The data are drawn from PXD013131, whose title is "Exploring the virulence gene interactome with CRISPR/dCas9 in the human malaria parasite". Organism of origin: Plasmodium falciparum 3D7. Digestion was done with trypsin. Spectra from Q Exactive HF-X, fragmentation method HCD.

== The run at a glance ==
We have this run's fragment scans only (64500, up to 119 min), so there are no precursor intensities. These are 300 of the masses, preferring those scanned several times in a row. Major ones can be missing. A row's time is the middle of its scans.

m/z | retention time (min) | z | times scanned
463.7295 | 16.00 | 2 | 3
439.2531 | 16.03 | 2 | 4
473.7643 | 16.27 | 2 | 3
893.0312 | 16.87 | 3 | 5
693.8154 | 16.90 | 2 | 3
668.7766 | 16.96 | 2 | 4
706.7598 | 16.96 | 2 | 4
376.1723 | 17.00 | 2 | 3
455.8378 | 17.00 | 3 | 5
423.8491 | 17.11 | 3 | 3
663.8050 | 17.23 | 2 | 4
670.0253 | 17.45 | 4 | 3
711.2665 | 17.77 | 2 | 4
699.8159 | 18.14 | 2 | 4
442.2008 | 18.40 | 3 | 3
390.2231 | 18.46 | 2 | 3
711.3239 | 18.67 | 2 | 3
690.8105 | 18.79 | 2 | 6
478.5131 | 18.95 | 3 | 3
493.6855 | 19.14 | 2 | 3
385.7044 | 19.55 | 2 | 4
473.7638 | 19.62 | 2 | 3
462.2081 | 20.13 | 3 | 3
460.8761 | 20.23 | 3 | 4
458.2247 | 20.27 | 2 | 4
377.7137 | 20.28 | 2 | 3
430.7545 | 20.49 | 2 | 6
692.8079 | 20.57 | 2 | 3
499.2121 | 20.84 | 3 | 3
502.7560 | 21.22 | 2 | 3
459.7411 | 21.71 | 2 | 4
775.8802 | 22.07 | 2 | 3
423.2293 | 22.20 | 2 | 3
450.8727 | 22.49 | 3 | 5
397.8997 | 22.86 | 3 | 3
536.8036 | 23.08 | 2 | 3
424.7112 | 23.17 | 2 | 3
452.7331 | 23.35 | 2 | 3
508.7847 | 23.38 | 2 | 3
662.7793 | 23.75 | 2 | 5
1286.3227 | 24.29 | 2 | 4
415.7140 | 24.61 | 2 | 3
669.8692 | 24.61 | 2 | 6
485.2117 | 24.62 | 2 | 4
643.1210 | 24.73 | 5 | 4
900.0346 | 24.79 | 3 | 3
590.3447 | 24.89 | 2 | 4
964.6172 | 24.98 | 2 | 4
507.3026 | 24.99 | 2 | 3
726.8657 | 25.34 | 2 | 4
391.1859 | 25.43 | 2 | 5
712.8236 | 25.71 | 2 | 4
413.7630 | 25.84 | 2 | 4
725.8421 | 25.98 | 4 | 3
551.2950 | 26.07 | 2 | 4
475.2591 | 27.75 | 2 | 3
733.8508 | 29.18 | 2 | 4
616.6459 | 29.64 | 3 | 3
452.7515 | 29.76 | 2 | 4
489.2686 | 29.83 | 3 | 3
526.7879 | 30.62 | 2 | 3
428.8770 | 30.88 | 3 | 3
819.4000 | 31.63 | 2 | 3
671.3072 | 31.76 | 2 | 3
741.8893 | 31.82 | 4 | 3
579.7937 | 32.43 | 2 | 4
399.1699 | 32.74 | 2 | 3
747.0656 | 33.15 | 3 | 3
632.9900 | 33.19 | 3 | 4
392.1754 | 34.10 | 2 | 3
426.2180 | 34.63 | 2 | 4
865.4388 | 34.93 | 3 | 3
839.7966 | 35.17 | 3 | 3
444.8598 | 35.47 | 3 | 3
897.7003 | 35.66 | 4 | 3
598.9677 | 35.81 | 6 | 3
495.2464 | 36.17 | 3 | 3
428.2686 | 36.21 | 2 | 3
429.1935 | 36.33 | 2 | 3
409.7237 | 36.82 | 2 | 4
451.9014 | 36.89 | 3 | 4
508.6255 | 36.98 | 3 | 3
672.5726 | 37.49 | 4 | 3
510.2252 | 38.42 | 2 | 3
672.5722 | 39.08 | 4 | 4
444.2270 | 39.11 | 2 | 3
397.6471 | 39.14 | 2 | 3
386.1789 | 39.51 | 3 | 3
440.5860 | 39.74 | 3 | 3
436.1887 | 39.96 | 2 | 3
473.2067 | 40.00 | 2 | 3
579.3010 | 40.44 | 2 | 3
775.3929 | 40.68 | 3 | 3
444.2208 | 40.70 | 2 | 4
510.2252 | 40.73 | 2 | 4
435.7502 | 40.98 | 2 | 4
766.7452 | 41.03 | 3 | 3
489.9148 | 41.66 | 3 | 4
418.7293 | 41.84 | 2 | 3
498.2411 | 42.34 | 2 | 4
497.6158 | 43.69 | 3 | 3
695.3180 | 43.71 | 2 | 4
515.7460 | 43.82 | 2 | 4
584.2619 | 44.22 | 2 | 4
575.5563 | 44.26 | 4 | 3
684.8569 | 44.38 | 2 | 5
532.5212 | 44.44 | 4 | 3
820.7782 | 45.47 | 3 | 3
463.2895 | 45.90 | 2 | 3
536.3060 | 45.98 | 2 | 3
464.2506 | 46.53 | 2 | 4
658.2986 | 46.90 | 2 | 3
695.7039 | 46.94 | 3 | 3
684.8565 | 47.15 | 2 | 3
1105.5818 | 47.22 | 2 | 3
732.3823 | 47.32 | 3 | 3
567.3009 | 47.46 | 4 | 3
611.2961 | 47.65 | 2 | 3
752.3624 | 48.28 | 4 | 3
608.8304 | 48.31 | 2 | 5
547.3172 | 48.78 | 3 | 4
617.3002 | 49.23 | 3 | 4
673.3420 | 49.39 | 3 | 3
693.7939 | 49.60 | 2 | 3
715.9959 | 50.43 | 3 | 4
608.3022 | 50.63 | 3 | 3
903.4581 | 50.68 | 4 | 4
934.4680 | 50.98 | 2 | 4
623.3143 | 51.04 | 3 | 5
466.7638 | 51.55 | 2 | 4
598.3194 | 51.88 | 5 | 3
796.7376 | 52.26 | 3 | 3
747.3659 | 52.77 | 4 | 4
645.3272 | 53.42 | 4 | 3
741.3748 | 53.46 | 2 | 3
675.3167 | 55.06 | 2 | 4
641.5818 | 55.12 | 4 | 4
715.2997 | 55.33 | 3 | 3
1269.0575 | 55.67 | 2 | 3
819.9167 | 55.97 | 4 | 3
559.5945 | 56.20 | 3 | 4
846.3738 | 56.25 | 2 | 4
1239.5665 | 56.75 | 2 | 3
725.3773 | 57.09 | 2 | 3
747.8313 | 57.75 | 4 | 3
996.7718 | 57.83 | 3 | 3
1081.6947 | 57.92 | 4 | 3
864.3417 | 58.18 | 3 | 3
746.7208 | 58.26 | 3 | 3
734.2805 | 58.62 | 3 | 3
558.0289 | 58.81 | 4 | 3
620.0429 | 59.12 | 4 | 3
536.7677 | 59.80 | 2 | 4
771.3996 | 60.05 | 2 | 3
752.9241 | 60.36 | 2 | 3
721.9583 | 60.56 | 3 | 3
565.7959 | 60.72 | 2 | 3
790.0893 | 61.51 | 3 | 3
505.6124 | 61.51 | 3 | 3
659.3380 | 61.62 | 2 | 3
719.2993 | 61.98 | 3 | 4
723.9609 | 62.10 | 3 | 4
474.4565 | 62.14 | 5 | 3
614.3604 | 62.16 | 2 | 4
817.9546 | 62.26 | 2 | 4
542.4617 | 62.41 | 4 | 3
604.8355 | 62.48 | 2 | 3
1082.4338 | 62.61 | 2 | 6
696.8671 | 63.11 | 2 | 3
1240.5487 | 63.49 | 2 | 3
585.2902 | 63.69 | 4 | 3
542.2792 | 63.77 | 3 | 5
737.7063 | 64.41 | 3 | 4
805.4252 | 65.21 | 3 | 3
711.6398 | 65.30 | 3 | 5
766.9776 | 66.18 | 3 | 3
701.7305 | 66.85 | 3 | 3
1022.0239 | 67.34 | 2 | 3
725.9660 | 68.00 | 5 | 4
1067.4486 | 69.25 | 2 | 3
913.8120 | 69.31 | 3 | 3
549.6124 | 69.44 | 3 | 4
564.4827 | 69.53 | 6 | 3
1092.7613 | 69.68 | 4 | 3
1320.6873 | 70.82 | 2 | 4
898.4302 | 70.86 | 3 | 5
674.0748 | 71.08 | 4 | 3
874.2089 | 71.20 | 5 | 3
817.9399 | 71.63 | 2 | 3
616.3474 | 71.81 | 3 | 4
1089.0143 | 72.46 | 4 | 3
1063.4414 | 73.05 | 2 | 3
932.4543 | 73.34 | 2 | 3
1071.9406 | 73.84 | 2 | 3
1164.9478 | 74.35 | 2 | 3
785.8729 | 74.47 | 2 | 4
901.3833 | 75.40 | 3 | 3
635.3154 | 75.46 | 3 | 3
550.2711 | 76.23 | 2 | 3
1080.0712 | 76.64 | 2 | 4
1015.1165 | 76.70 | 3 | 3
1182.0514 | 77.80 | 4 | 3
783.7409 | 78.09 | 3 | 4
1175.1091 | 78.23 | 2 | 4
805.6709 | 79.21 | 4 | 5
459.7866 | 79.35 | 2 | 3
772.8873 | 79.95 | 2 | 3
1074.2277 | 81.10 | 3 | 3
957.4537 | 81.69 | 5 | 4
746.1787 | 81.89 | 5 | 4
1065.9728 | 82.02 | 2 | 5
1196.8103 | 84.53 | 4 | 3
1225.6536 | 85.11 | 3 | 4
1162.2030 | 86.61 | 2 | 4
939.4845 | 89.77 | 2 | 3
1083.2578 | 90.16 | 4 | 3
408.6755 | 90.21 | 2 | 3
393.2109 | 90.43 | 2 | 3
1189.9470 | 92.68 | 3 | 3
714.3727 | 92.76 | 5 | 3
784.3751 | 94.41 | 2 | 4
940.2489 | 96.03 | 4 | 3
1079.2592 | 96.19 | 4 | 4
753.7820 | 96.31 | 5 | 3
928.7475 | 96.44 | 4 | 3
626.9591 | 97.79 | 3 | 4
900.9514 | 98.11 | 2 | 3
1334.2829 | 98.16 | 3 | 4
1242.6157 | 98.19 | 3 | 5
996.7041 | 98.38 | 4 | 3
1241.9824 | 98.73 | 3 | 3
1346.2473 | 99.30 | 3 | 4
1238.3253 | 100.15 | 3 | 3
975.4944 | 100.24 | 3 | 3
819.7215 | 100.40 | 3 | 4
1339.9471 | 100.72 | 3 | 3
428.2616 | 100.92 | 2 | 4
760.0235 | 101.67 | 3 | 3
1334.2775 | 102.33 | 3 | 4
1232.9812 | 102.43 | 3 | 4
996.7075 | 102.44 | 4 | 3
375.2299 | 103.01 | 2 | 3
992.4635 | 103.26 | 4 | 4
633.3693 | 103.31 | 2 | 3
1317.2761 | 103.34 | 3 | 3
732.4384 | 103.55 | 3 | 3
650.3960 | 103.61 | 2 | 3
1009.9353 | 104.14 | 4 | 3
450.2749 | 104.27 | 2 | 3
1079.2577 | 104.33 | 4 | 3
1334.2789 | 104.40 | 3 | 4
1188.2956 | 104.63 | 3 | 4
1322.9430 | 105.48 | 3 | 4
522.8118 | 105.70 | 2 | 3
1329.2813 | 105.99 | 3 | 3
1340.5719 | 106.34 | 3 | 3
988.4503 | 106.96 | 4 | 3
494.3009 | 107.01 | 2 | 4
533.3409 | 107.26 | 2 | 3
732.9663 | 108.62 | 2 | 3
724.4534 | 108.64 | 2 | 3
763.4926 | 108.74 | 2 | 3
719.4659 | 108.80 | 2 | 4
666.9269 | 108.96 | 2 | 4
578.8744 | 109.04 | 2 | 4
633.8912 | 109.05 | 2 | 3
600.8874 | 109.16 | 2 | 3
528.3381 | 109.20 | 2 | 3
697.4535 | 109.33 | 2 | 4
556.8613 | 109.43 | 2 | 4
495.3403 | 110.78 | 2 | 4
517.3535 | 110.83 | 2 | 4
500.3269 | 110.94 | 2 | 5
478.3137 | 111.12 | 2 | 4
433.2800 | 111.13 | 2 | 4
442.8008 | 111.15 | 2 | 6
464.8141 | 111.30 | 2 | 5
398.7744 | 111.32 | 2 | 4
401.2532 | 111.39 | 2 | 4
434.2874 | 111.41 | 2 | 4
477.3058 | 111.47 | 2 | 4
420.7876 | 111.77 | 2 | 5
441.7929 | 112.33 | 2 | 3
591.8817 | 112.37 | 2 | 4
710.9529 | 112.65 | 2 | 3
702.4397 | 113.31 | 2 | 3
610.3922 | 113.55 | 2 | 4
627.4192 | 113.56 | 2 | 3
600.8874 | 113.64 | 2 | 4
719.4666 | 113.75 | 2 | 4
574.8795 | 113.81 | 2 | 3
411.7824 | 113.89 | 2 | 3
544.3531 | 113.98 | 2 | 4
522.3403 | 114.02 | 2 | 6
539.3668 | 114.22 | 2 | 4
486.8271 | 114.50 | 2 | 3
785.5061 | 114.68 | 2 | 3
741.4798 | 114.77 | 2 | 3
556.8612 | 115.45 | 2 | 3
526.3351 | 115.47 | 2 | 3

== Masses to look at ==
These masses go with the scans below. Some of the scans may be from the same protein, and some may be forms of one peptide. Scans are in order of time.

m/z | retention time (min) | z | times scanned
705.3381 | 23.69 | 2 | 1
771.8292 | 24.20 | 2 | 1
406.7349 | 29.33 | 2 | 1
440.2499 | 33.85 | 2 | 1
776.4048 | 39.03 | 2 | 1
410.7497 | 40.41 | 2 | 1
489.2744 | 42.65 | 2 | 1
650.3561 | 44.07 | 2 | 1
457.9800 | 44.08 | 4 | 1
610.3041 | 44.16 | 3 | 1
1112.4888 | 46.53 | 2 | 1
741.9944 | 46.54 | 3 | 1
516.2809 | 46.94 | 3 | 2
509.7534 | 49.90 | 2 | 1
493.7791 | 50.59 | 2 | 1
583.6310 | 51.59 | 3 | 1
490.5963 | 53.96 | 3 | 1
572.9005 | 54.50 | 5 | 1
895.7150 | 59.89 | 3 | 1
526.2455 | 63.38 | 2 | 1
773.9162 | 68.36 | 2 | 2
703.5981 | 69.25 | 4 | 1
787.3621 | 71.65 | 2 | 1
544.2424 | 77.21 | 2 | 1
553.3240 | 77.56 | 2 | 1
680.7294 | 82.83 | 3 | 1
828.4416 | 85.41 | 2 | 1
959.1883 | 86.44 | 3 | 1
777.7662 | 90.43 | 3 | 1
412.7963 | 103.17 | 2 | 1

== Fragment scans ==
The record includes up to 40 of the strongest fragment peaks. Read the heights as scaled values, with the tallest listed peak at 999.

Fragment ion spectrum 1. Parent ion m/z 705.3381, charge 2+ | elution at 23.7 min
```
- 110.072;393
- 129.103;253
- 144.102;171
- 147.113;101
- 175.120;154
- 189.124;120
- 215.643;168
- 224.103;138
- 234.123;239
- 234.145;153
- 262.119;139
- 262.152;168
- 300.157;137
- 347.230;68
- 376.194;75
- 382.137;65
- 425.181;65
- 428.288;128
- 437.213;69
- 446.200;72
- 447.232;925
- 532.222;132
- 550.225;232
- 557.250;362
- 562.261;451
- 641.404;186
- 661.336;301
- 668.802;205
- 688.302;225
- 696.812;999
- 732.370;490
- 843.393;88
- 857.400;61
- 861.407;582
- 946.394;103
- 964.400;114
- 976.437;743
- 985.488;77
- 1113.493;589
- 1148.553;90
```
Best match: NFYKEHEDISK - 99%
Identified fragments:
| m/z | ion |
|---|---|
| 110.072 | Imm-H |
| 129.103 | y1-H2O+ |
| 147.113 | y1+ |
| 234.123 | a2+ |
| 234.145 | y2+ |
| 262.119 | b2+ |
| 347.230 | y3+ |
| 382.137 | HED internal |
| 425.181 | b3+ |
| 532.222 | b8++ |
| 857.400 | y7+ |
| 985.488 | y8+ |
| 1148.553 | y9+ |

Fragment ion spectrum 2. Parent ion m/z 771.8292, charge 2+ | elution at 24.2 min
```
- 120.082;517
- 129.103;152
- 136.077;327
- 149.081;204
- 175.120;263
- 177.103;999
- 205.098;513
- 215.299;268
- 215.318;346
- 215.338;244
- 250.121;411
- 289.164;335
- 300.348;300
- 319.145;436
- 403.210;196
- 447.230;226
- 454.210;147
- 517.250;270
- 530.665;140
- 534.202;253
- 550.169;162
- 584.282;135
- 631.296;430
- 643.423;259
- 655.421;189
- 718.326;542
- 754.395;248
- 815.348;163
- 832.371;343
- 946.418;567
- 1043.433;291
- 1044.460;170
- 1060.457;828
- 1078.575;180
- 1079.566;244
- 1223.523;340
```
Best match: GFNYNNNSNNNNR as its M+1 isotope - 99%
Identified fragments:
| m/z | ion |
|---|---|
| 120.082 | Imm-F |
| 136.077 | Imm-Y |
| 175.120 | y1+ |
| 177.103 | a2+ |
| 205.098 | b2+ |
| 289.164 | y2+ |
| 319.145 | b3+ |
| 403.210 | y3+ |
| 517.250 | y4+ |
| 631.296 | y5+ |
| 718.326 | y6+ |
| 815.348 | y7-NH3+ |
| 832.371 | y7+ |
| 946.418 | y8+ |
| 1043.433 | y9-NH3+ |
| 1060.457 | y9+ |
| 1223.523 | y10+ |

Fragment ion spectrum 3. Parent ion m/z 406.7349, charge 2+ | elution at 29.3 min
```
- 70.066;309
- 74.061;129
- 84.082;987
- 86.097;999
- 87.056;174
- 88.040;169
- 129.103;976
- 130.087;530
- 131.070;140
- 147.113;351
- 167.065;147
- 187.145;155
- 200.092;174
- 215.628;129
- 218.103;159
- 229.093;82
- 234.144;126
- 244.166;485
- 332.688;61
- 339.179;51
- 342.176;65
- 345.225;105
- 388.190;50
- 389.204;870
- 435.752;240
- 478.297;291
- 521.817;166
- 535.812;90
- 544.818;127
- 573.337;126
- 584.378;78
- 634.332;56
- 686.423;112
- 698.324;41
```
Best match: NNINIPK - 80%
Identified fragments:
| m/z | ion |
|---|---|
| 70.066 | Imm-P |
| 84.082 | Imm-K-NH3 |
| 86.097 | Imm-L/I |
| 87.056 | a1+ |
| 129.103 | y1-H2O+ |
| 130.087 | y1-NH3+ |
| 147.113 | y1+ |
| 229.093 | b2+ |
| 244.166 | y2+ |
| 342.176 | b3+ |
| 584.378 | y5+ |

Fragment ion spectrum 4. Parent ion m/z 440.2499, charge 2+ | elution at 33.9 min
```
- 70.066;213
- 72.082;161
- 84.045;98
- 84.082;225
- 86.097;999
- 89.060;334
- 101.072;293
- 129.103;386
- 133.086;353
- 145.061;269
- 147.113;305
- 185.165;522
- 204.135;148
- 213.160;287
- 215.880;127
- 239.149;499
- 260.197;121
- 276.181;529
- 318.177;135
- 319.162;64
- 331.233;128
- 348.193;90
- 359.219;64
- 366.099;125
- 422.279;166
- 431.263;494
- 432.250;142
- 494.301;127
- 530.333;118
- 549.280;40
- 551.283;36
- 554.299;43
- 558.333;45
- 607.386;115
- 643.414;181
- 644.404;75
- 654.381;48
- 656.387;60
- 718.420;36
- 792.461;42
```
Best match: SGQIYALK - 99%
Identified fragments:
| m/z | ion |
|---|---|
| 84.045 | Imm-Q-NH3 |
| 84.082 | Imm-K-NH3 |
| 86.097 | Imm-L/I |
| 101.072 | Imm-Q |
| 129.103 | y1-H2O+ |
| 145.061 | b2+ |
| 147.113 | y1+ |
| 260.197 | y2+ |
| 331.233 | y3+ |
| 348.193 | IYA internal |
| 494.301 | y4+ |
| 607.386 | y5+ |
| 718.420 | y6-NH3+ |
| 792.461 | y7+ |

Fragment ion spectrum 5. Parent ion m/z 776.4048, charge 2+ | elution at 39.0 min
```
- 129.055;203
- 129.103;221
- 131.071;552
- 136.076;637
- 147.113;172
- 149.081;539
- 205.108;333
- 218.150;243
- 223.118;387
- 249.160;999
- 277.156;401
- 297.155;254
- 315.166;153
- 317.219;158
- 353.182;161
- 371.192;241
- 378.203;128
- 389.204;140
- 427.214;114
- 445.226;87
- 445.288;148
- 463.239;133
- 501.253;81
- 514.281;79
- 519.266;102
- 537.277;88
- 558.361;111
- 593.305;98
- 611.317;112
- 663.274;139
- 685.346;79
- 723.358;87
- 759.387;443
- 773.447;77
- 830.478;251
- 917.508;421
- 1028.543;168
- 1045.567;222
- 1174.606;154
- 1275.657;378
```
Best match: YITEQSGSQIQVAK - 99%
Identified fragments:
| m/z | ion |
|---|---|
| 129.103 | y1-H2O+ |
| 136.076 | Imm-Y |
| 147.113 | y1+ |
| 218.150 | y2+ |
| 249.160 | a2+ |
| 277.156 | b2+ |
| 317.219 | y3+ |
| 378.203 | b3+ |
| 514.281 | y10-H2O++ |
| 558.361 | y5+ |
| 773.447 | y7+ |
| 830.478 | y8+ |
| 917.508 | y9+ |
| 1028.543 | y10-NH3+ |
| 1045.567 | y10+ |
| 1174.606 | y11+ |
| 1275.657 | y12+ |

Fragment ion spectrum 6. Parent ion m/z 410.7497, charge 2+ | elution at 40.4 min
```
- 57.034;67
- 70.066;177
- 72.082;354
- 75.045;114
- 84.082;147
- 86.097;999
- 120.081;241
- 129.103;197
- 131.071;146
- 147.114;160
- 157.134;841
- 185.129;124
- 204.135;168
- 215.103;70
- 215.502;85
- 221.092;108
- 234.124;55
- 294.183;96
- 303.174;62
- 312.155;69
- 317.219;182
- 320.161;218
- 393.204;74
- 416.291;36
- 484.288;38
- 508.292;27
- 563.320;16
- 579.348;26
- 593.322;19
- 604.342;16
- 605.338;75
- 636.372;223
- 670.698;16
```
Best match: AIGYVIGK - 99%
Identified fragments:
| m/z | ion |
|---|---|
| 72.082 | Imm-V |
| 84.082 | Imm-K-NH3 |
| 86.097 | Imm-L/I |
| 129.103 | y1-H2O+ |
| 147.114 | y1+ |
| 157.134 | a2+ |
| 185.129 | b2+ |
| 204.135 | y2+ |
| 221.092 | GY internal |
| 317.219 | y3+ |
| 320.161 | GYV internal |
| 416.291 | y4+ |
| 579.348 | y5+ |
| 636.372 | y6+ |

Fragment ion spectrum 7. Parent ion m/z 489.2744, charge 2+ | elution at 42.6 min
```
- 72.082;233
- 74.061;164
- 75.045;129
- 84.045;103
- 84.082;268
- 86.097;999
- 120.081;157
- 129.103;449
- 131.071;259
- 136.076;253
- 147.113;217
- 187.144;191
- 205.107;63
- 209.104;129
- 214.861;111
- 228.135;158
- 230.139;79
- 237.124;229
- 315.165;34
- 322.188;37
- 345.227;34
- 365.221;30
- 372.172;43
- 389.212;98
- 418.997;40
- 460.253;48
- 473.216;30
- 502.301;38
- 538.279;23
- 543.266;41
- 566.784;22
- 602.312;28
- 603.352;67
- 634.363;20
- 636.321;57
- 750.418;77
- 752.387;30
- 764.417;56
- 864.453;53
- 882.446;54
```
Best match: INFTINQK - 99%
Identified fragments:
| m/z | ion |
|---|---|
| 74.061 | Imm-T |
| 84.045 | Imm-Q-NH3 |
| 84.082 | Imm-K-NH3 |
| 86.097 | Imm-L/I |
| 120.081 | Imm-F |
| 129.103 | y1-H2O+ |
| 147.113 | y1+ |
| 228.135 | b2+ |
| 389.212 | y3+ |
| 502.301 | y4+ |
| 603.352 | y5+ |
| 750.418 | y6+ |
| 864.453 | y7+ |

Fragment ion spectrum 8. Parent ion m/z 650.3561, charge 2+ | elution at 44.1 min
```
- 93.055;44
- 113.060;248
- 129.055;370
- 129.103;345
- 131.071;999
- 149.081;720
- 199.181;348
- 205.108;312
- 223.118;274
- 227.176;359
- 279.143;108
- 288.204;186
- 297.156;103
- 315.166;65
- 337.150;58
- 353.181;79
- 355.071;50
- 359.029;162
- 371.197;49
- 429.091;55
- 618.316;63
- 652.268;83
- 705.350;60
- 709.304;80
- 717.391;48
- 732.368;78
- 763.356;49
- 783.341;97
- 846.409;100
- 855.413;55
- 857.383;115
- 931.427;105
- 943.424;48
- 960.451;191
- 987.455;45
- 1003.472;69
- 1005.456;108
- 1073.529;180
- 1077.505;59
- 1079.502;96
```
Best match: ILLNNNTNDLR - 99%
Identified fragments:
| m/z | ion |
|---|---|
| 199.181 | a2+ |
| 227.176 | b2+ |
| 288.204 | y2+ |
| 618.316 | y5+ |
| 732.368 | y6+ |
| 846.409 | y7+ |
| 943.424 | y8-NH3+ |
| 960.451 | y8+ |
| 1073.529 | y9+ |

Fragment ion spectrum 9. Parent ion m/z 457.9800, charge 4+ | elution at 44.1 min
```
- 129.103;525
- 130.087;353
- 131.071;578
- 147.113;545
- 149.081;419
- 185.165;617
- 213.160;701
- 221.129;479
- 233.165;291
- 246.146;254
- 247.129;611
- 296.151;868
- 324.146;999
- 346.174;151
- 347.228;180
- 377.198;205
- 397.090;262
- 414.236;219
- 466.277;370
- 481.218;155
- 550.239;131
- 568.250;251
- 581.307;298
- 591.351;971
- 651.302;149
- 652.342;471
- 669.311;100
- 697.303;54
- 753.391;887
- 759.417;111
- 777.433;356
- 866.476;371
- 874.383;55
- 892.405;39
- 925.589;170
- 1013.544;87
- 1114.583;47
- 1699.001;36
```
Best match: AGSHGASFTFLTADKYR - 99%
Identified fragments:
| m/z | ion |
|---|---|
| 377.198 | y6++ |
| 466.277 | y3+ |
| 481.218 | b6+ |
| 550.239 | b7-H2O+ |
| 568.250 | b7+ |
| 581.307 | y4+ |
| 652.342 | y5+ |
| 697.303 | b8-H2O+ |
| 753.391 | y6+ |
| 866.476 | y7+ |
| 1013.544 | y8+ |
| 1114.583 | y9+ |

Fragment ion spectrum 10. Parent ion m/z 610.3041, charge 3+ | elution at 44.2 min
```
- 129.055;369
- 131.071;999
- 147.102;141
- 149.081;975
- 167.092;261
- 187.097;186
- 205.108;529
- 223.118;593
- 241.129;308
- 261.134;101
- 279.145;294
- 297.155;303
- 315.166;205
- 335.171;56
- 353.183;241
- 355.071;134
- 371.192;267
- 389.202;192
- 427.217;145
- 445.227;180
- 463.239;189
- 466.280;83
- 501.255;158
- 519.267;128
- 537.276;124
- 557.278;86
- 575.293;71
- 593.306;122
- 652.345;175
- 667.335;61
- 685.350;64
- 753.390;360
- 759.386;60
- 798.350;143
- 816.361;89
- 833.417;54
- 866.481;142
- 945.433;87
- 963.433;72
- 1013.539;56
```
The same neutral mass as scan 9, in a different charge state and at about the same time. Recurring here: scan 9's y3+, y5+, y6+, y7+ and y8+.
Best match: AGSHGASFTFLTADKYR - 90%
Identified fragments:
| m/z | ion |
|---|---|
| 466.280 | y3+ |
| 652.345 | y5+ |
| 753.390 | y6+ |
| 798.350 | b9-H2O+ |
| 816.361 | b9+ |
| 866.481 | y7+ |
| 945.433 | b10-H2O+ |
| 963.433 | b10+ |
| 1013.539 | y8+ |

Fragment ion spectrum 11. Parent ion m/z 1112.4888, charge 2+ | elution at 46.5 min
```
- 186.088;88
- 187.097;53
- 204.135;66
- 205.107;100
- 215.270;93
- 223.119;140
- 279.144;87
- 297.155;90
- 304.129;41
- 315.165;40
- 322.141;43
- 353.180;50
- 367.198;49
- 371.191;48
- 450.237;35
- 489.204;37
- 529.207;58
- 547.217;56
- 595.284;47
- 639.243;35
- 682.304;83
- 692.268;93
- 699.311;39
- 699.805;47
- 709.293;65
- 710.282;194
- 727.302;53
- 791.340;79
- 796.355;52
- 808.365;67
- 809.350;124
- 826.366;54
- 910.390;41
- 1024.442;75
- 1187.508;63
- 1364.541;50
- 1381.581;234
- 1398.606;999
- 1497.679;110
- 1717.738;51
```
Best match: ANYGTGYVPNYNNNSNNYGK - 99%
Identified fragments:
| m/z | ion |
|---|---|
| 186.088 | b2+ |
| 204.135 | y2+ |
| 304.129 | YGT-H2O internal |
| 322.141 | YGT internal |
| 367.198 | y3+ |
| 489.204 | b5-H2O+ |
| 547.217 | b6-NH3+ |
| 595.284 | y5+ |
| 682.304 | y6+ |
| 699.311 | a7+ |
| 699.805 | y12++ |
| 709.293 | b7-H2O+ |
| 710.282 | b7-NH3+ |
| 727.302 | b7+ |
| 796.355 | y7+ |
| 808.365 | b8-H2O+ |
| 809.350 | b8-NH3+ |
| 826.366 | b8+ |
| 910.390 | y8+ |
| 1024.442 | y9+ |
| 1187.508 | y10+ |
| 1381.581 | y12-NH3+ |
| 1398.606 | y12+ |
| 1497.679 | y13+ |
| 1717.738 | y15+ |

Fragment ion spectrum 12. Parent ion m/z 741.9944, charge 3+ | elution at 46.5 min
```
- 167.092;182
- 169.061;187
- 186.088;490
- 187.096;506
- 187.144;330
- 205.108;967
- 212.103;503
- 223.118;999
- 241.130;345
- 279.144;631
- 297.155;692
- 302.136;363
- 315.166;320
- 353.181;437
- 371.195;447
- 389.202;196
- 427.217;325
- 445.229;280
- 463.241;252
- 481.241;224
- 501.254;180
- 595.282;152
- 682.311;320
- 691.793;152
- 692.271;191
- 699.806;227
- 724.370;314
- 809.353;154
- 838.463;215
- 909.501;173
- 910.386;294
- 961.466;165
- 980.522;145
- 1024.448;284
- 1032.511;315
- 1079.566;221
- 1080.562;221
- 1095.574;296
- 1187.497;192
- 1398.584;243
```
Same neutral mass as scan 11, at another charge and at about the same time. Shared peaks include that scan's b2+, y5+, y6+, y8+, y9+, y10+, y12+ and y12++.
Best match: ANYGTGYVPNYNNNSNNYGK - 90%
Identified fragments:
| m/z | ion |
|---|---|
| 169.061 | b2-NH3+ |
| 186.088 | b2+ |
| 481.241 | y4+ |
| 595.282 | y5+ |
| 682.311 | y6+ |
| 699.806 | y12++ |
| 809.353 | b8-NH3+ |
| 910.386 | y8+ |
| 1024.448 | y9+ |
| 1187.497 | y10+ |
| 1398.584 | y12+ |

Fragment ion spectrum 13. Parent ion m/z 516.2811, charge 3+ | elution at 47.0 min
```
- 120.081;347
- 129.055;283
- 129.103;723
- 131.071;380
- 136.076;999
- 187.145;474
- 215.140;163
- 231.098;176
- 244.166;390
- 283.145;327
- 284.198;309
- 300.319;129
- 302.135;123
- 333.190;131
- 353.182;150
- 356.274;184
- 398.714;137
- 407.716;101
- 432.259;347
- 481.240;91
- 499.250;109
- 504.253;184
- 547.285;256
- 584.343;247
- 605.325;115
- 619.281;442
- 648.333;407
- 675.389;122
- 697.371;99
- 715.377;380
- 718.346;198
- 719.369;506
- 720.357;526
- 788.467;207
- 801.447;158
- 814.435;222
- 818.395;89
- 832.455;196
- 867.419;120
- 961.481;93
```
Best match: TGKSPIMIATDVASR - 99%
Identified fragments:
| m/z | ion |
|---|---|
| 333.190 | y3+ |
| 432.259 | y4+ |
| 547.285 | y5+ |
| 584.343 | b6+ |
| 648.333 | y6+ |
| 697.371 | b7-H2O+ |
| 715.377 | b7+ |
| 719.369 | y7+ |
| 832.455 | y8+ |

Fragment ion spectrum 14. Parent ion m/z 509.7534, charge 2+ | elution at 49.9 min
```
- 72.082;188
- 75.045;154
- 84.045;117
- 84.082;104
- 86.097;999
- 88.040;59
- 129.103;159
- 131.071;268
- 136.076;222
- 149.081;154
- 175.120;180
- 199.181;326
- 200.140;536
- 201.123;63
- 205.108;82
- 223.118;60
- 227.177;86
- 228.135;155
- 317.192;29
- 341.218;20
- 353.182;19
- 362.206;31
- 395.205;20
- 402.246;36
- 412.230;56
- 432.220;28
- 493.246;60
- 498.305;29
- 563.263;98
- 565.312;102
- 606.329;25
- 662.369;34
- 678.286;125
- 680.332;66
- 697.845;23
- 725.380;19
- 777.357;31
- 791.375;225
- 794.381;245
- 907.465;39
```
Best match: NIIDMAADR - 99%
Identified fragments:
| m/z | ion |
|---|---|
| 86.097 | Imm-L/I |
| 88.040 | Imm-D |
| 175.120 | y1+ |
| 199.181 | II-CO internal |
| 200.140 | a2+ |
| 227.177 | II internal |
| 228.135 | b2+ |
| 341.218 | b3+ |
| 432.220 | y4+ |
| 563.263 | y5+ |
| 678.286 | y6+ |
| 791.375 | y7+ |

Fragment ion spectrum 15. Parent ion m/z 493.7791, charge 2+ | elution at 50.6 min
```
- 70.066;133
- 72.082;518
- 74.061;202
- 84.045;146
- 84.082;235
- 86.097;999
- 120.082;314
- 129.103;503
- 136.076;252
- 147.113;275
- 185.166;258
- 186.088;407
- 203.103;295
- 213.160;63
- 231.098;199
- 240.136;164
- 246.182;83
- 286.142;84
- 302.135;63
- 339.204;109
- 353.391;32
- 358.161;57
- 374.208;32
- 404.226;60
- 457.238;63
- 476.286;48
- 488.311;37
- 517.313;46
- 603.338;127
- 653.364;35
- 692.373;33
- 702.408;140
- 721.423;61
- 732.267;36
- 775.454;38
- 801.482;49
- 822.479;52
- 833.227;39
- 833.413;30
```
Best match: ANVVDELVK - 99%
Identified fragments:
| m/z | ion |
|---|---|
| 72.082 | Imm-V |
| 84.045 | Imm-E-H2O |
| 84.082 | Imm-K-NH3 |
| 86.097 | Imm-L/I |
| 129.103 | y1-H2O+ |
| 147.113 | y1+ |
| 185.166 | LV-CO internal |
| 186.088 | b2+ |
| 213.160 | LV internal |
| 246.182 | y2+ |
| 358.161 | DEL internal |
| 488.311 | y4+ |
| 603.338 | y5+ |
| 702.408 | y6+ |
| 801.482 | y7+ |

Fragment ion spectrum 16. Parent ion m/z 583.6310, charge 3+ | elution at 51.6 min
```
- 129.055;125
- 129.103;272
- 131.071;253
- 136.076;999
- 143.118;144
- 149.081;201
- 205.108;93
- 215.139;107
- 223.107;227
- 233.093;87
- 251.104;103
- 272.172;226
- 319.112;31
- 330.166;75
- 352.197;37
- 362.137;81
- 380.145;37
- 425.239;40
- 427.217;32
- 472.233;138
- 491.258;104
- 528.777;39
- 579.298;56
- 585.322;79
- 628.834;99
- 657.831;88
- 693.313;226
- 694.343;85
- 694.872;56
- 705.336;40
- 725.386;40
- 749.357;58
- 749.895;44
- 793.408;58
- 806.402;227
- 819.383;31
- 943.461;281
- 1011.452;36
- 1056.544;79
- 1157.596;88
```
Best match: YSEIVTIHLSDNTTR - 99%
Identified fragments:
| m/z | ion |
|---|---|
| 136.076 | Imm-Y |
| 215.139 | TI internal |
| 223.107 | a2+ |
| 233.093 | b2-H2O+ |
| 251.104 | b2+ |
| 330.166 | SEI internal |
| 352.197 | TIH internal |
| 362.137 | b3-H2O+ |
| 380.145 | b3+ |
| 472.233 | y8++ |
| 491.258 | y4+ |
| 528.777 | y9++ |
| 579.298 | y10++ |
| 628.834 | y11++ |
| 693.313 | y6+ |
| 749.895 | y13++ |
| 793.408 | y14++ |
| 806.402 | y7+ |
| 943.461 | y8+ |
| 1056.544 | y9+ |
| 1157.596 | y10+ |

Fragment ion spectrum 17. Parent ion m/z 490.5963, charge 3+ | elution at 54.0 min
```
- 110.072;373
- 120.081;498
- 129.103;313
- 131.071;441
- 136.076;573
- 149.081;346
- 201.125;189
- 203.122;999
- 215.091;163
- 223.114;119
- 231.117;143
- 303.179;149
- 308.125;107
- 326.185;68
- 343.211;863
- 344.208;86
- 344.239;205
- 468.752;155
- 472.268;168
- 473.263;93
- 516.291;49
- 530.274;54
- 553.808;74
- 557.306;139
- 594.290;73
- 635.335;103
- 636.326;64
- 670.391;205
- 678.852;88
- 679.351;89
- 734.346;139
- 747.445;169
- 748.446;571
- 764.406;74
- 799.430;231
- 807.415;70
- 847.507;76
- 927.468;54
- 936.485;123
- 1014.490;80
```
Best match: LSYGLHELVDPAR - 99%
Identified fragments:
| m/z | ion |
|---|---|
| 110.072 | Imm-H |
| 136.076 | Imm-Y |
| 201.125 | b2+ |
| 308.125 | SYG internal |
| 326.185 | y3-NH3+ |
| 343.211 | y3+ |
| 468.752 | y8++ |
| 516.291 | b5-H2O+ |
| 553.808 | y10++ |
| 557.306 | y5+ |
| 635.335 | y11++ |
| 670.391 | y6+ |
| 678.852 | y12++ |
| 679.351 | y12++ isotope |
| 799.430 | y7+ |
| 936.485 | y8+ |

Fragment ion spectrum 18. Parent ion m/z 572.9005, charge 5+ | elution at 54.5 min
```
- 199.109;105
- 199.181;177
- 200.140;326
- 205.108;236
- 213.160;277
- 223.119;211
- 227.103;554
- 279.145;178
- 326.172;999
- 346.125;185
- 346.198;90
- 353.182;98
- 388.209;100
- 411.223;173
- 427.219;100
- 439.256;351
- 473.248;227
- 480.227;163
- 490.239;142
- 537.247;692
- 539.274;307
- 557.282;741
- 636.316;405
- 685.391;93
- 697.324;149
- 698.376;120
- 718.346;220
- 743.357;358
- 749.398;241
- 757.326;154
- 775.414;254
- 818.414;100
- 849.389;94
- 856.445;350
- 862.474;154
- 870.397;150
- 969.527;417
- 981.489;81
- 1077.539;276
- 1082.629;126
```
Best match: not identified

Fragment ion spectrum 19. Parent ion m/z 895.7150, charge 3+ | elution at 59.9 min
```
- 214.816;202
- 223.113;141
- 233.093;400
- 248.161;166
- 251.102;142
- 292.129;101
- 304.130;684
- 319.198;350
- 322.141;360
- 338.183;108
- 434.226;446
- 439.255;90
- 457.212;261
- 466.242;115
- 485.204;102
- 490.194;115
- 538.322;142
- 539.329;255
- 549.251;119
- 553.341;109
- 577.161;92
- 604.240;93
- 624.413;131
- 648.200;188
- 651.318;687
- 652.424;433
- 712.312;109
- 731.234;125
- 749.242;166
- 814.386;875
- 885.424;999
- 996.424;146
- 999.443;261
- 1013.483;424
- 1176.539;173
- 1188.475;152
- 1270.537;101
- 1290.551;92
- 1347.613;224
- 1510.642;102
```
Best match: YSAYPDYNNSYGNYQAYGQQYR - 99%
Identified fragments:
| m/z | ion |
|---|---|
| 233.093 | b2-H2O+ |
| 251.102 | b2+ |
| 292.129 | YQ internal |
| 304.130 | b3-H2O+ |
| 322.141 | b3+ |
| 338.183 | y2+ |
| 457.212 | a4+ |
| 466.242 | y3+ |
| 485.204 | b4+ |
| 490.194 | PDYN internal |
| 604.240 | PDYNN internal |
| 651.318 | y5+ |
| 814.386 | y6+ |
| 885.424 | y7+ |
| 1013.483 | y8+ |
| 1176.539 | y9+ |
| 1347.613 | y11+ |

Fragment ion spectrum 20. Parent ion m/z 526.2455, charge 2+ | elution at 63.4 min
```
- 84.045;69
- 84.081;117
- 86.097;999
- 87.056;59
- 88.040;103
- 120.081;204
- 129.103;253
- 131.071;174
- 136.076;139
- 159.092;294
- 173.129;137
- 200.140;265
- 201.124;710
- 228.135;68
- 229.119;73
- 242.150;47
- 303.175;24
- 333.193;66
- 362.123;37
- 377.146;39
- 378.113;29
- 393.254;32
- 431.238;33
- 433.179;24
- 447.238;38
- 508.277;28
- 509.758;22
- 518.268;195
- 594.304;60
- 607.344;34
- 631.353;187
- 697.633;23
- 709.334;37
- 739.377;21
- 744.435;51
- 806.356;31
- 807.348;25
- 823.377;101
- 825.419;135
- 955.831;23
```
Best match: DLNDFNWK - 99%
Identified fragments:
| m/z | ion |
|---|---|
| 84.081 | Imm-K-NH3 |
| 86.097 | Imm-L/I |
| 87.056 | Imm-N |
| 88.040 | a1+ |
| 120.081 | Imm-F |
| 129.103 | y1-H2O+ |
| 159.092 | Imm-W |
| 200.140 | LN-CO internal |
| 201.124 | a2+ |
| 228.135 | LN internal |
| 229.119 | b2+ |
| 333.193 | y2+ |
| 377.146 | NDF internal |
| 447.238 | y3+ |
| 594.304 | y4+ |
| 709.334 | y5+ |
| 806.356 | y6-NH3+ |
| 823.377 | y6+ |

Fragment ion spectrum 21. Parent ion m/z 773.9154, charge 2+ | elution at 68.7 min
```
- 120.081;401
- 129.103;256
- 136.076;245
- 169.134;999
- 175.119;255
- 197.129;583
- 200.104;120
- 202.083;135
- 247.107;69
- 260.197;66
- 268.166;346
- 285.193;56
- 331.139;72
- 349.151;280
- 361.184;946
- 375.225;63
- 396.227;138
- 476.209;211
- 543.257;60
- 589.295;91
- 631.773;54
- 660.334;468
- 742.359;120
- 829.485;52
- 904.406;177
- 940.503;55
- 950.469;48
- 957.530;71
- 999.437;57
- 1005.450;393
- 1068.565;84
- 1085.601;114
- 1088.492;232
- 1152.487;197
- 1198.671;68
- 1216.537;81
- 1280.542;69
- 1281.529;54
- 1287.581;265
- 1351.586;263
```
Best match: NSFIQQNNLLDLK - 99%
Identified fragments:
| m/z | ion |
|---|---|
| 120.081 | Imm-F |
| 129.103 | y1-H2O+ |
| 202.083 | b2+ |
| 260.197 | y2+ |
| 331.139 | b3-H2O+ |
| 349.151 | b3+ |
| 375.225 | y3+ |
| 829.485 | y7+ |
| 940.503 | y8-NH3+ |
| 957.530 | y8+ |
| 1068.565 | y9-NH3+ |
| 1085.601 | y9+ |
| 1198.671 | y10+ |

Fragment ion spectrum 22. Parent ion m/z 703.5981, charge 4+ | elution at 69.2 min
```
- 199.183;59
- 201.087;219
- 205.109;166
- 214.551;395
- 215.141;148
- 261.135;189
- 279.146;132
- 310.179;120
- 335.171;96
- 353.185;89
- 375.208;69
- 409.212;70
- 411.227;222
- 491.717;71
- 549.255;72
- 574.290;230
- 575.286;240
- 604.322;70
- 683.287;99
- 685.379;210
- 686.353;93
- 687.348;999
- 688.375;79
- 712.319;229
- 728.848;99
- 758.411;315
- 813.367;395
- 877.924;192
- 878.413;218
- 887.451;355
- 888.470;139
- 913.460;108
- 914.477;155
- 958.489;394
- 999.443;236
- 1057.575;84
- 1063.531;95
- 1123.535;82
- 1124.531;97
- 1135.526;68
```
Best match: ITTDNLHKNTSDDVAEVAEALYTYK - 90%
Identified fragments:
| m/z | ion |
|---|---|
| 215.141 | b2+ |
| 310.179 | y2+ |
| 409.212 | b11+++ |
| 411.227 | y3+ |
| 574.290 | y4+ |
| 604.322 | b11-H2O++ |
| 758.411 | y6+ |
| 877.924 | b16++ |
| 887.451 | y7+ |
| 958.489 | y8+ |
| 1057.575 | y9+ |

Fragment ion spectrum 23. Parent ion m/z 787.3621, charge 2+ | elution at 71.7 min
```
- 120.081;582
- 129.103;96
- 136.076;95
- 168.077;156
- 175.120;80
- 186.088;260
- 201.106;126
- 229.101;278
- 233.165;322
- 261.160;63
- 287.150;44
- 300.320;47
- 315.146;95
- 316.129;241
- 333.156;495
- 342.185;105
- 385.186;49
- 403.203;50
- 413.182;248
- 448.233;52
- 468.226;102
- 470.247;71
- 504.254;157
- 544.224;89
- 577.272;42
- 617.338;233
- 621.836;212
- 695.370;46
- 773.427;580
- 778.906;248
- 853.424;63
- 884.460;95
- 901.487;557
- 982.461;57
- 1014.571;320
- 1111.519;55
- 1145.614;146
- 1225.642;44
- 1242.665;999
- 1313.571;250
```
Best match: FISDEELYESWR - 99%
Identified fragments:
| m/z | ion |
|---|---|
| 120.081 | Imm-F |
| 136.076 | Imm-Y |
| 175.120 | y1+ |
| 233.165 | a2+ |
| 261.160 | b2+ |
| 448.233 | y3+ |
| 577.272 | y4+ |
| 853.424 | y6+ |
| 982.461 | y7+ |
| 1111.519 | y8+ |
| 1313.571 | y10+ |

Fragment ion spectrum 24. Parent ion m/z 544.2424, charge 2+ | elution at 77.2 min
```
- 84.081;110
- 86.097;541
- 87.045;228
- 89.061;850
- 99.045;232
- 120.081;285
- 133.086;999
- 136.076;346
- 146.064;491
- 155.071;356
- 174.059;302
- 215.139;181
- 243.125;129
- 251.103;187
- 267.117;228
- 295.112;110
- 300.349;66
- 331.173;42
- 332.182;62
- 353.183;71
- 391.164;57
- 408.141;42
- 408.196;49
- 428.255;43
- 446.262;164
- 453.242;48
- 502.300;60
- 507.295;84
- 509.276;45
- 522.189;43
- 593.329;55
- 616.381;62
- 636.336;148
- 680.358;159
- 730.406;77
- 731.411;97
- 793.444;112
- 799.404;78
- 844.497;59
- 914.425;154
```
Best match: (ac)-MDYENFVK - 99%
Identified fragments:
| m/z | ion |
|---|---|
| 84.081 | Imm-K-NH3 |
| 120.081 | Imm-F |
| 136.076 | Imm-Y |
| 146.064 | a1+ |
| 174.059 | b1+ |
| 391.164 | ENF internal |
| 408.141 | DYE internal |
| 507.295 | y4+ |
| 522.189 | DYEN internal |
| 636.336 | y5+ |
| 799.404 | y6+ |
| 914.425 | y7+ |
Likely co-fragmented peptide: M(ox)FLSFPTTK, 2+, precursor 544.28. Ions: b2+ 295.112, b3+ 408.196, y4+ 446.262, y5+ 593.329, y7+ 793.444

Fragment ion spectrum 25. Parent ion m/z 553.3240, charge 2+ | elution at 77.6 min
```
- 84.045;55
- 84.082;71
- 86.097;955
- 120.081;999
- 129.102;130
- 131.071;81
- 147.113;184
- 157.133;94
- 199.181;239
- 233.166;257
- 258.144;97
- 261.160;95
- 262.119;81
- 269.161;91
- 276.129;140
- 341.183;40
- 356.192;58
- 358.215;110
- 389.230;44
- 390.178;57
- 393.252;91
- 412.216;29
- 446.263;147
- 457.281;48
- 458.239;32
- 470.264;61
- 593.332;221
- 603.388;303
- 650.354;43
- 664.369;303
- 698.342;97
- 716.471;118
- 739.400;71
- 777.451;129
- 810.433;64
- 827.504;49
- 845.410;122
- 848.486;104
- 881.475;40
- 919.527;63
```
Best match: GGFQIPIFVK - 99%
Identified fragments:
| m/z | ion |
|---|---|
| 84.045 | Imm-Q-NH3 |
| 84.082 | Imm-K-NH3 |
| 86.097 | Imm-L/I |
| 120.081 | Imm-F |
| 129.102 | y1-H2O+ |
| 147.113 | y1+ |
| 233.166 | IF-CO internal |
| 261.160 | IF internal |
| 262.119 | b3+ |
| 358.215 | PIF internal |
| 390.178 | b4+ |
| 393.252 | y3+ |
| 457.281 | PIFV internal |
| 603.388 | y5+ |
| 716.471 | y6+ |
| 827.504 | y7-NH3+ |
Likely co-fragmented peptide: IINEPTAAALAFGLEK, 3+, precursor 553.31. Ions: y4+ 446.263, b4+ 470.264, y5+ 593.332, y6+ 664.369, b7+ 739.400, y7+ 777.451, b8+ 810.433, y8+ 848.486, b9+ 881.475, y9+ 919.527

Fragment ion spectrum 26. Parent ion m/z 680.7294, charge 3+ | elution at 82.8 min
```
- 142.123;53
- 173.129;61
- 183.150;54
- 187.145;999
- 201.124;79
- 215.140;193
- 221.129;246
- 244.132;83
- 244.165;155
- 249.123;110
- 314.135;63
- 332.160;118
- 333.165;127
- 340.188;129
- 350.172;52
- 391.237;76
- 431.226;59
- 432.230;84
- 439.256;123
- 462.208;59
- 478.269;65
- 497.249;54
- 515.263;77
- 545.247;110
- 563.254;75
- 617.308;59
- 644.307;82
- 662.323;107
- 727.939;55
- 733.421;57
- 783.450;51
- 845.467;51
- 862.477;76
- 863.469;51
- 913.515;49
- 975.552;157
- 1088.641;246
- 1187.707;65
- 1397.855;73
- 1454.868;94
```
Best match: TISGVQGPLVIIEDVKFPK - 99%
Identified fragments:
| m/z | ion |
|---|---|
| 173.129 | IS-CO internal |
| 187.145 | a2+ |
| 201.124 | IS internal |
| 215.140 | b2+ |
| 244.132 | SGV internal |
| 244.165 | y2+ |
| 391.237 | y3+ |
| 727.939 | y13++ |
| 733.421 | y6+ |
| 783.450 | y14-NH3++ |
| 862.477 | y7+ |
| 913.515 | y17++ |
| 975.552 | y8+ |
| 1088.641 | y9+ |
| 1187.707 | y10+ |
| 1397.855 | y12+ |
| 1454.868 | y13+ |

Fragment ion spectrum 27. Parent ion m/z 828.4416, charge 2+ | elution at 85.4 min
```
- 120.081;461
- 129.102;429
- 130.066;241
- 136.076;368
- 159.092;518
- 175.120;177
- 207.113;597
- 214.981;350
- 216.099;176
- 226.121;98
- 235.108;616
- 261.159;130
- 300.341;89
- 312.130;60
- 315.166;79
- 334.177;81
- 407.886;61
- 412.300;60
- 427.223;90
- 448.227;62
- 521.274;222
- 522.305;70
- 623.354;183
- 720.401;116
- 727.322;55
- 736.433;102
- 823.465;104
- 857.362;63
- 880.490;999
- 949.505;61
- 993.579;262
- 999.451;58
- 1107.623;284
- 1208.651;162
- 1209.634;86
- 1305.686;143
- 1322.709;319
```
Best match: SFVNTNIGSITSFLR - 99%
Identified fragments:
| m/z | ion |
|---|---|
| 120.081 | Imm-F |
| 175.120 | y1+ |
| 207.113 | a2+ |
| 216.099 | NT internal |
| 235.108 | b2+ |
| 261.159 | FL internal |
| 315.166 | VNT internal |
| 334.177 | b3+ |
| 448.227 | b4+ |
| 522.305 | y4+ |
| 623.354 | y5+ |
| 736.433 | y6+ |
| 823.465 | y7+ |
| 880.490 | y8+ |
| 993.579 | y9+ |
| 1107.623 | y10+ |
| 1208.651 | y11+ |
| 1305.686 | y12-NH3+ |
| 1322.709 | y12+ |

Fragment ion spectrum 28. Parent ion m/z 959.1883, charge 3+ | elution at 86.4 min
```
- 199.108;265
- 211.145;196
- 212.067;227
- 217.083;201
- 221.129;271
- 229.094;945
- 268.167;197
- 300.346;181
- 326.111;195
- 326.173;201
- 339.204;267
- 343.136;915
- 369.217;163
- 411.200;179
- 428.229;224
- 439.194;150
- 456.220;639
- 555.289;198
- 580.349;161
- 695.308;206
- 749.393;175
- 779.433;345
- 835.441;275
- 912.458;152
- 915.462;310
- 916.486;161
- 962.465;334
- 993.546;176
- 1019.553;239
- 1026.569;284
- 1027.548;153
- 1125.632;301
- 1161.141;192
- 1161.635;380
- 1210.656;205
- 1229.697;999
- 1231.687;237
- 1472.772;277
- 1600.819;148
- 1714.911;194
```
Best match: NNNIVAPTPIQIQGWPIALSGKDMIGK - 90%
Identified fragments:
| m/z | ion |
|---|---|
| 199.108 | PT internal |
| 211.145 | PI internal |
| 212.067 | b2-NH3+ |
| 229.094 | b2+ |
| 268.167 | VAP internal |
| 326.111 | b3-NH3+ |
| 339.204 | PIQ internal |
| 343.136 | b3+ |
| 369.217 | VAPT internal |
| 428.229 | a4+ |
| 439.194 | b4-NH3+ |
| 456.220 | b4+ |
| 555.289 | b5+ |
| 580.349 | PIQIQ internal |
| 835.441 | y8+ |
| 1019.553 | y10+ |
| 1026.569 | y19++ |
| 1125.632 | y21++ |
| 1161.141 | y22++ |
| 1161.635 | y22++ isotope |
| 1210.656 | y23++ |
| 1229.697 | y12+ |
| 1472.772 | y14+ |

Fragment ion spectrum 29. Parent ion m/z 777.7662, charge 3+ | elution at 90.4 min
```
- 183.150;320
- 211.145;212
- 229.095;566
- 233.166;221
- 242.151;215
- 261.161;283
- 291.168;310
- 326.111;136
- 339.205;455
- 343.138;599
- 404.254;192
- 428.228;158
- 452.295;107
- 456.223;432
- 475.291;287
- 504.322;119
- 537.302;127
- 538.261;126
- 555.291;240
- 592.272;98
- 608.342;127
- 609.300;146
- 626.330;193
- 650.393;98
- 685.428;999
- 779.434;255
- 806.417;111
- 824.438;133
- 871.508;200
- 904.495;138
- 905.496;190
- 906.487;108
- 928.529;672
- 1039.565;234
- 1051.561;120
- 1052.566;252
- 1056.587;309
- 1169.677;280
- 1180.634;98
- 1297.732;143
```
Against scan 28, the neutral mass is about 544.27 Da lighter. Shared peaks include scan 28's b2+, b3+, b4+ and b5+. Shifted by that mass: scan 28's y8+ to 291.168 (y3+ here), y10+ to 475.291 (y5+ here), y12+ to 685.428 (y7+ here).
Best match: NNNIVAPTPIQIQGWPIALSGK - 99%
Identified fragments:
| m/z | ion |
|---|---|
| 183.150 | PI-CO internal |
| 211.145 | PI internal |
| 229.095 | b2+ |
| 242.151 | IQ internal |
| 291.168 | y3+ |
| 326.111 | b3-NH3+ |
| 339.205 | PIQ internal |
| 343.138 | b3+ |
| 404.254 | y4+ |
| 428.228 | a4+ |
| 456.223 | b4+ |
| 475.291 | y5+ |
| 537.302 | PTPIQ internal |
| 538.261 | b5-NH3+ |
| 555.291 | b5+ |
| 609.300 | b6-NH3+ |
| 626.330 | b6+ |
| 650.393 | PTPIQI internal |
| 685.428 | y7+ |
| 806.417 | b8-H2O+ |
| 824.438 | b8+ |
| 871.508 | y8+ |
| 928.529 | y9+ |
| 1039.565 | y10-NH3+ |
| 1056.587 | y10+ |
| 1169.677 | y11+ |
| 1297.732 | y12+ |

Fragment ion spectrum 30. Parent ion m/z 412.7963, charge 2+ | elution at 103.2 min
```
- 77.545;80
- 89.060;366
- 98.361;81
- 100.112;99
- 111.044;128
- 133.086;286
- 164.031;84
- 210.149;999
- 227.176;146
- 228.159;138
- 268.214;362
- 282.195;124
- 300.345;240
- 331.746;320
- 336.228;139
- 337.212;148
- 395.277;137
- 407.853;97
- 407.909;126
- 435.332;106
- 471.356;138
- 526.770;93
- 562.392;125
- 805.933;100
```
Best match: no peptide assigned

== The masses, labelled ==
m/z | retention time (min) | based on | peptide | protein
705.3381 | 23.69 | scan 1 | NFYKEHEDISK | RNA helicase (Q8IL13)
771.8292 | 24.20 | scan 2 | GFNYNNNSNNNNR as its M+1 isotope | RNA helicase (Q8IL13)
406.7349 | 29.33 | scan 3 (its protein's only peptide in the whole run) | NNINIPK (uncertain) | UVB-resistance protein UVR8 homologue (Q8IHZ1), if the peptide is right (rests on one peptide)
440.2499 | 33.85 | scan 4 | SGQIYALK | RNA helicase (Q8IL13)
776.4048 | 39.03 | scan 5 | YITEQSGSQIQVAK | RNA-binding protein, putative (C6KSP9)
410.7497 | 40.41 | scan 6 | AIGYVIGK | RNA-binding protein, putative (C6KSP9)
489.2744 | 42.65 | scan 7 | INFTINQK | AMMECR1 domain-containing protein (C0H5F2)
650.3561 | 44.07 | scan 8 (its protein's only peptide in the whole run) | ILLNNNTNDLR | Zinc finger protein, putative (Q8IEL2) (rests on one peptide)
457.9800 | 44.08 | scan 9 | AGSHGASFTFLTADKYR | RNA helicase (Q8IL13)
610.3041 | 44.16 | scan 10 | AGSHGASFTFLTADKYR | RNA helicase (Q8IL13)
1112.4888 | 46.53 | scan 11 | ANYGTGYVPNYNNNSNNYGK | RNA helicase (Q8IL13)
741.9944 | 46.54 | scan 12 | ANYGTGYVPNYNNNSNNYGK | RNA helicase (Q8IL13)
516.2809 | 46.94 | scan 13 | TGKSPIMIATDVASR | RNA helicase (Q8IL13)
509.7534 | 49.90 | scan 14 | NIIDMAADR | Ribonucleoside-diphosphate reductase (Q8IL94)
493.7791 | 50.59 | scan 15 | ANVVDELVK | AMMECR1 domain-containing protein (C0H5F2)
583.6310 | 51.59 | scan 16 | YSEIVTIHLSDNTTR | VAPB
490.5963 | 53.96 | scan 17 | LSYGLHELVDPAR | Ribonucleoside-diphosphate reductase (Q8IL94)
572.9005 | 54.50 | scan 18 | unknown | -
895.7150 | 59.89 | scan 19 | YSAYPDYNNSYGNYQAYGQQYR | RNA helicase (Q8IL13)
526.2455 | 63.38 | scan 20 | DLNDFNWK | GluPho
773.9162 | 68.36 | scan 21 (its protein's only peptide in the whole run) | NSFIQQNNLLDLK | non-specific serine/threonine protein kinase (Q8IC06) (rests on one peptide)
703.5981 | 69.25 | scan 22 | ITTDNLHKNTSDDVAEVAEALYTYK | Ribonucleoside-diphosphate reductase (Q8IL94)
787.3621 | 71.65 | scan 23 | FISDEELYESWR | GluPho
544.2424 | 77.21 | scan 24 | (ac)-MDYENFVK | GluPho
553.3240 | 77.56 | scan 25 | GGFQIPIFVK | AMMECR1 domain-containing protein (C0H5F2)
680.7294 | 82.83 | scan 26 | TISGVQGPLVIIEDVKFPK | VAPB
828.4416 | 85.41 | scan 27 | SFVNTNIGSITSFLR | Glutaredoxin-like protein (C6KSR7)
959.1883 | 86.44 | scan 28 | NNNIVAPTPIQIQGWPIALSGKDMIGK | RNA helicase (Q8IL13)
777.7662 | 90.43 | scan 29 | NNNIVAPTPIQIQGWPIALSGK | RNA helicase (Q8IL13)
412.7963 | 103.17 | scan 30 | unknown | -

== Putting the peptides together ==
- Scans 1, 2, 4, 9, 10, 11, 12, 13, 19, 28 and 29: 9 peptides of RNA helicase (PF3D7_1445900, Q8IL13). These scans cover residues 3-57, 75-85, 130-156, 227-234, 408-422 and 454-470 of its 527 residues.
- Scans 5 and 6: 2 peptides of RNA-binding protein, putative (PF3D7_0605100, C6KSP9). These scans cover residues 69-76 and 486-499 of its 755 residues.
- Scans 7, 15 and 25: 3 peptides of AMMECR1 domain-containing protein (PF3D7_1333400, C0H5F2). These scans cover residues 19-27, 62-71 and 159-166 of its 238 residues.
- Scans 14, 17 and 22: 3 peptides of Ribonucleoside-diphosphate reductase (PF3D7_1437200, Q8IL94). These scans cover residues 66-78, 121-145 and 731-739 of its 847 residues.
- Scans 16 and 26: 2 peptides of V-type proton ATPase subunit B (VAPB, Q25691). These scans cover residues 34-67 of its 494 residues.
- Scans 20, 23 and 24: 3 peptides of Bifunctional glucose-6-phosphate 1-dehydrogenase/6-phosphogluconolactonase (GluPho, Q8IKU0). These scans cover residues 1-8, 26-33 and 835-846 of its 910 residues.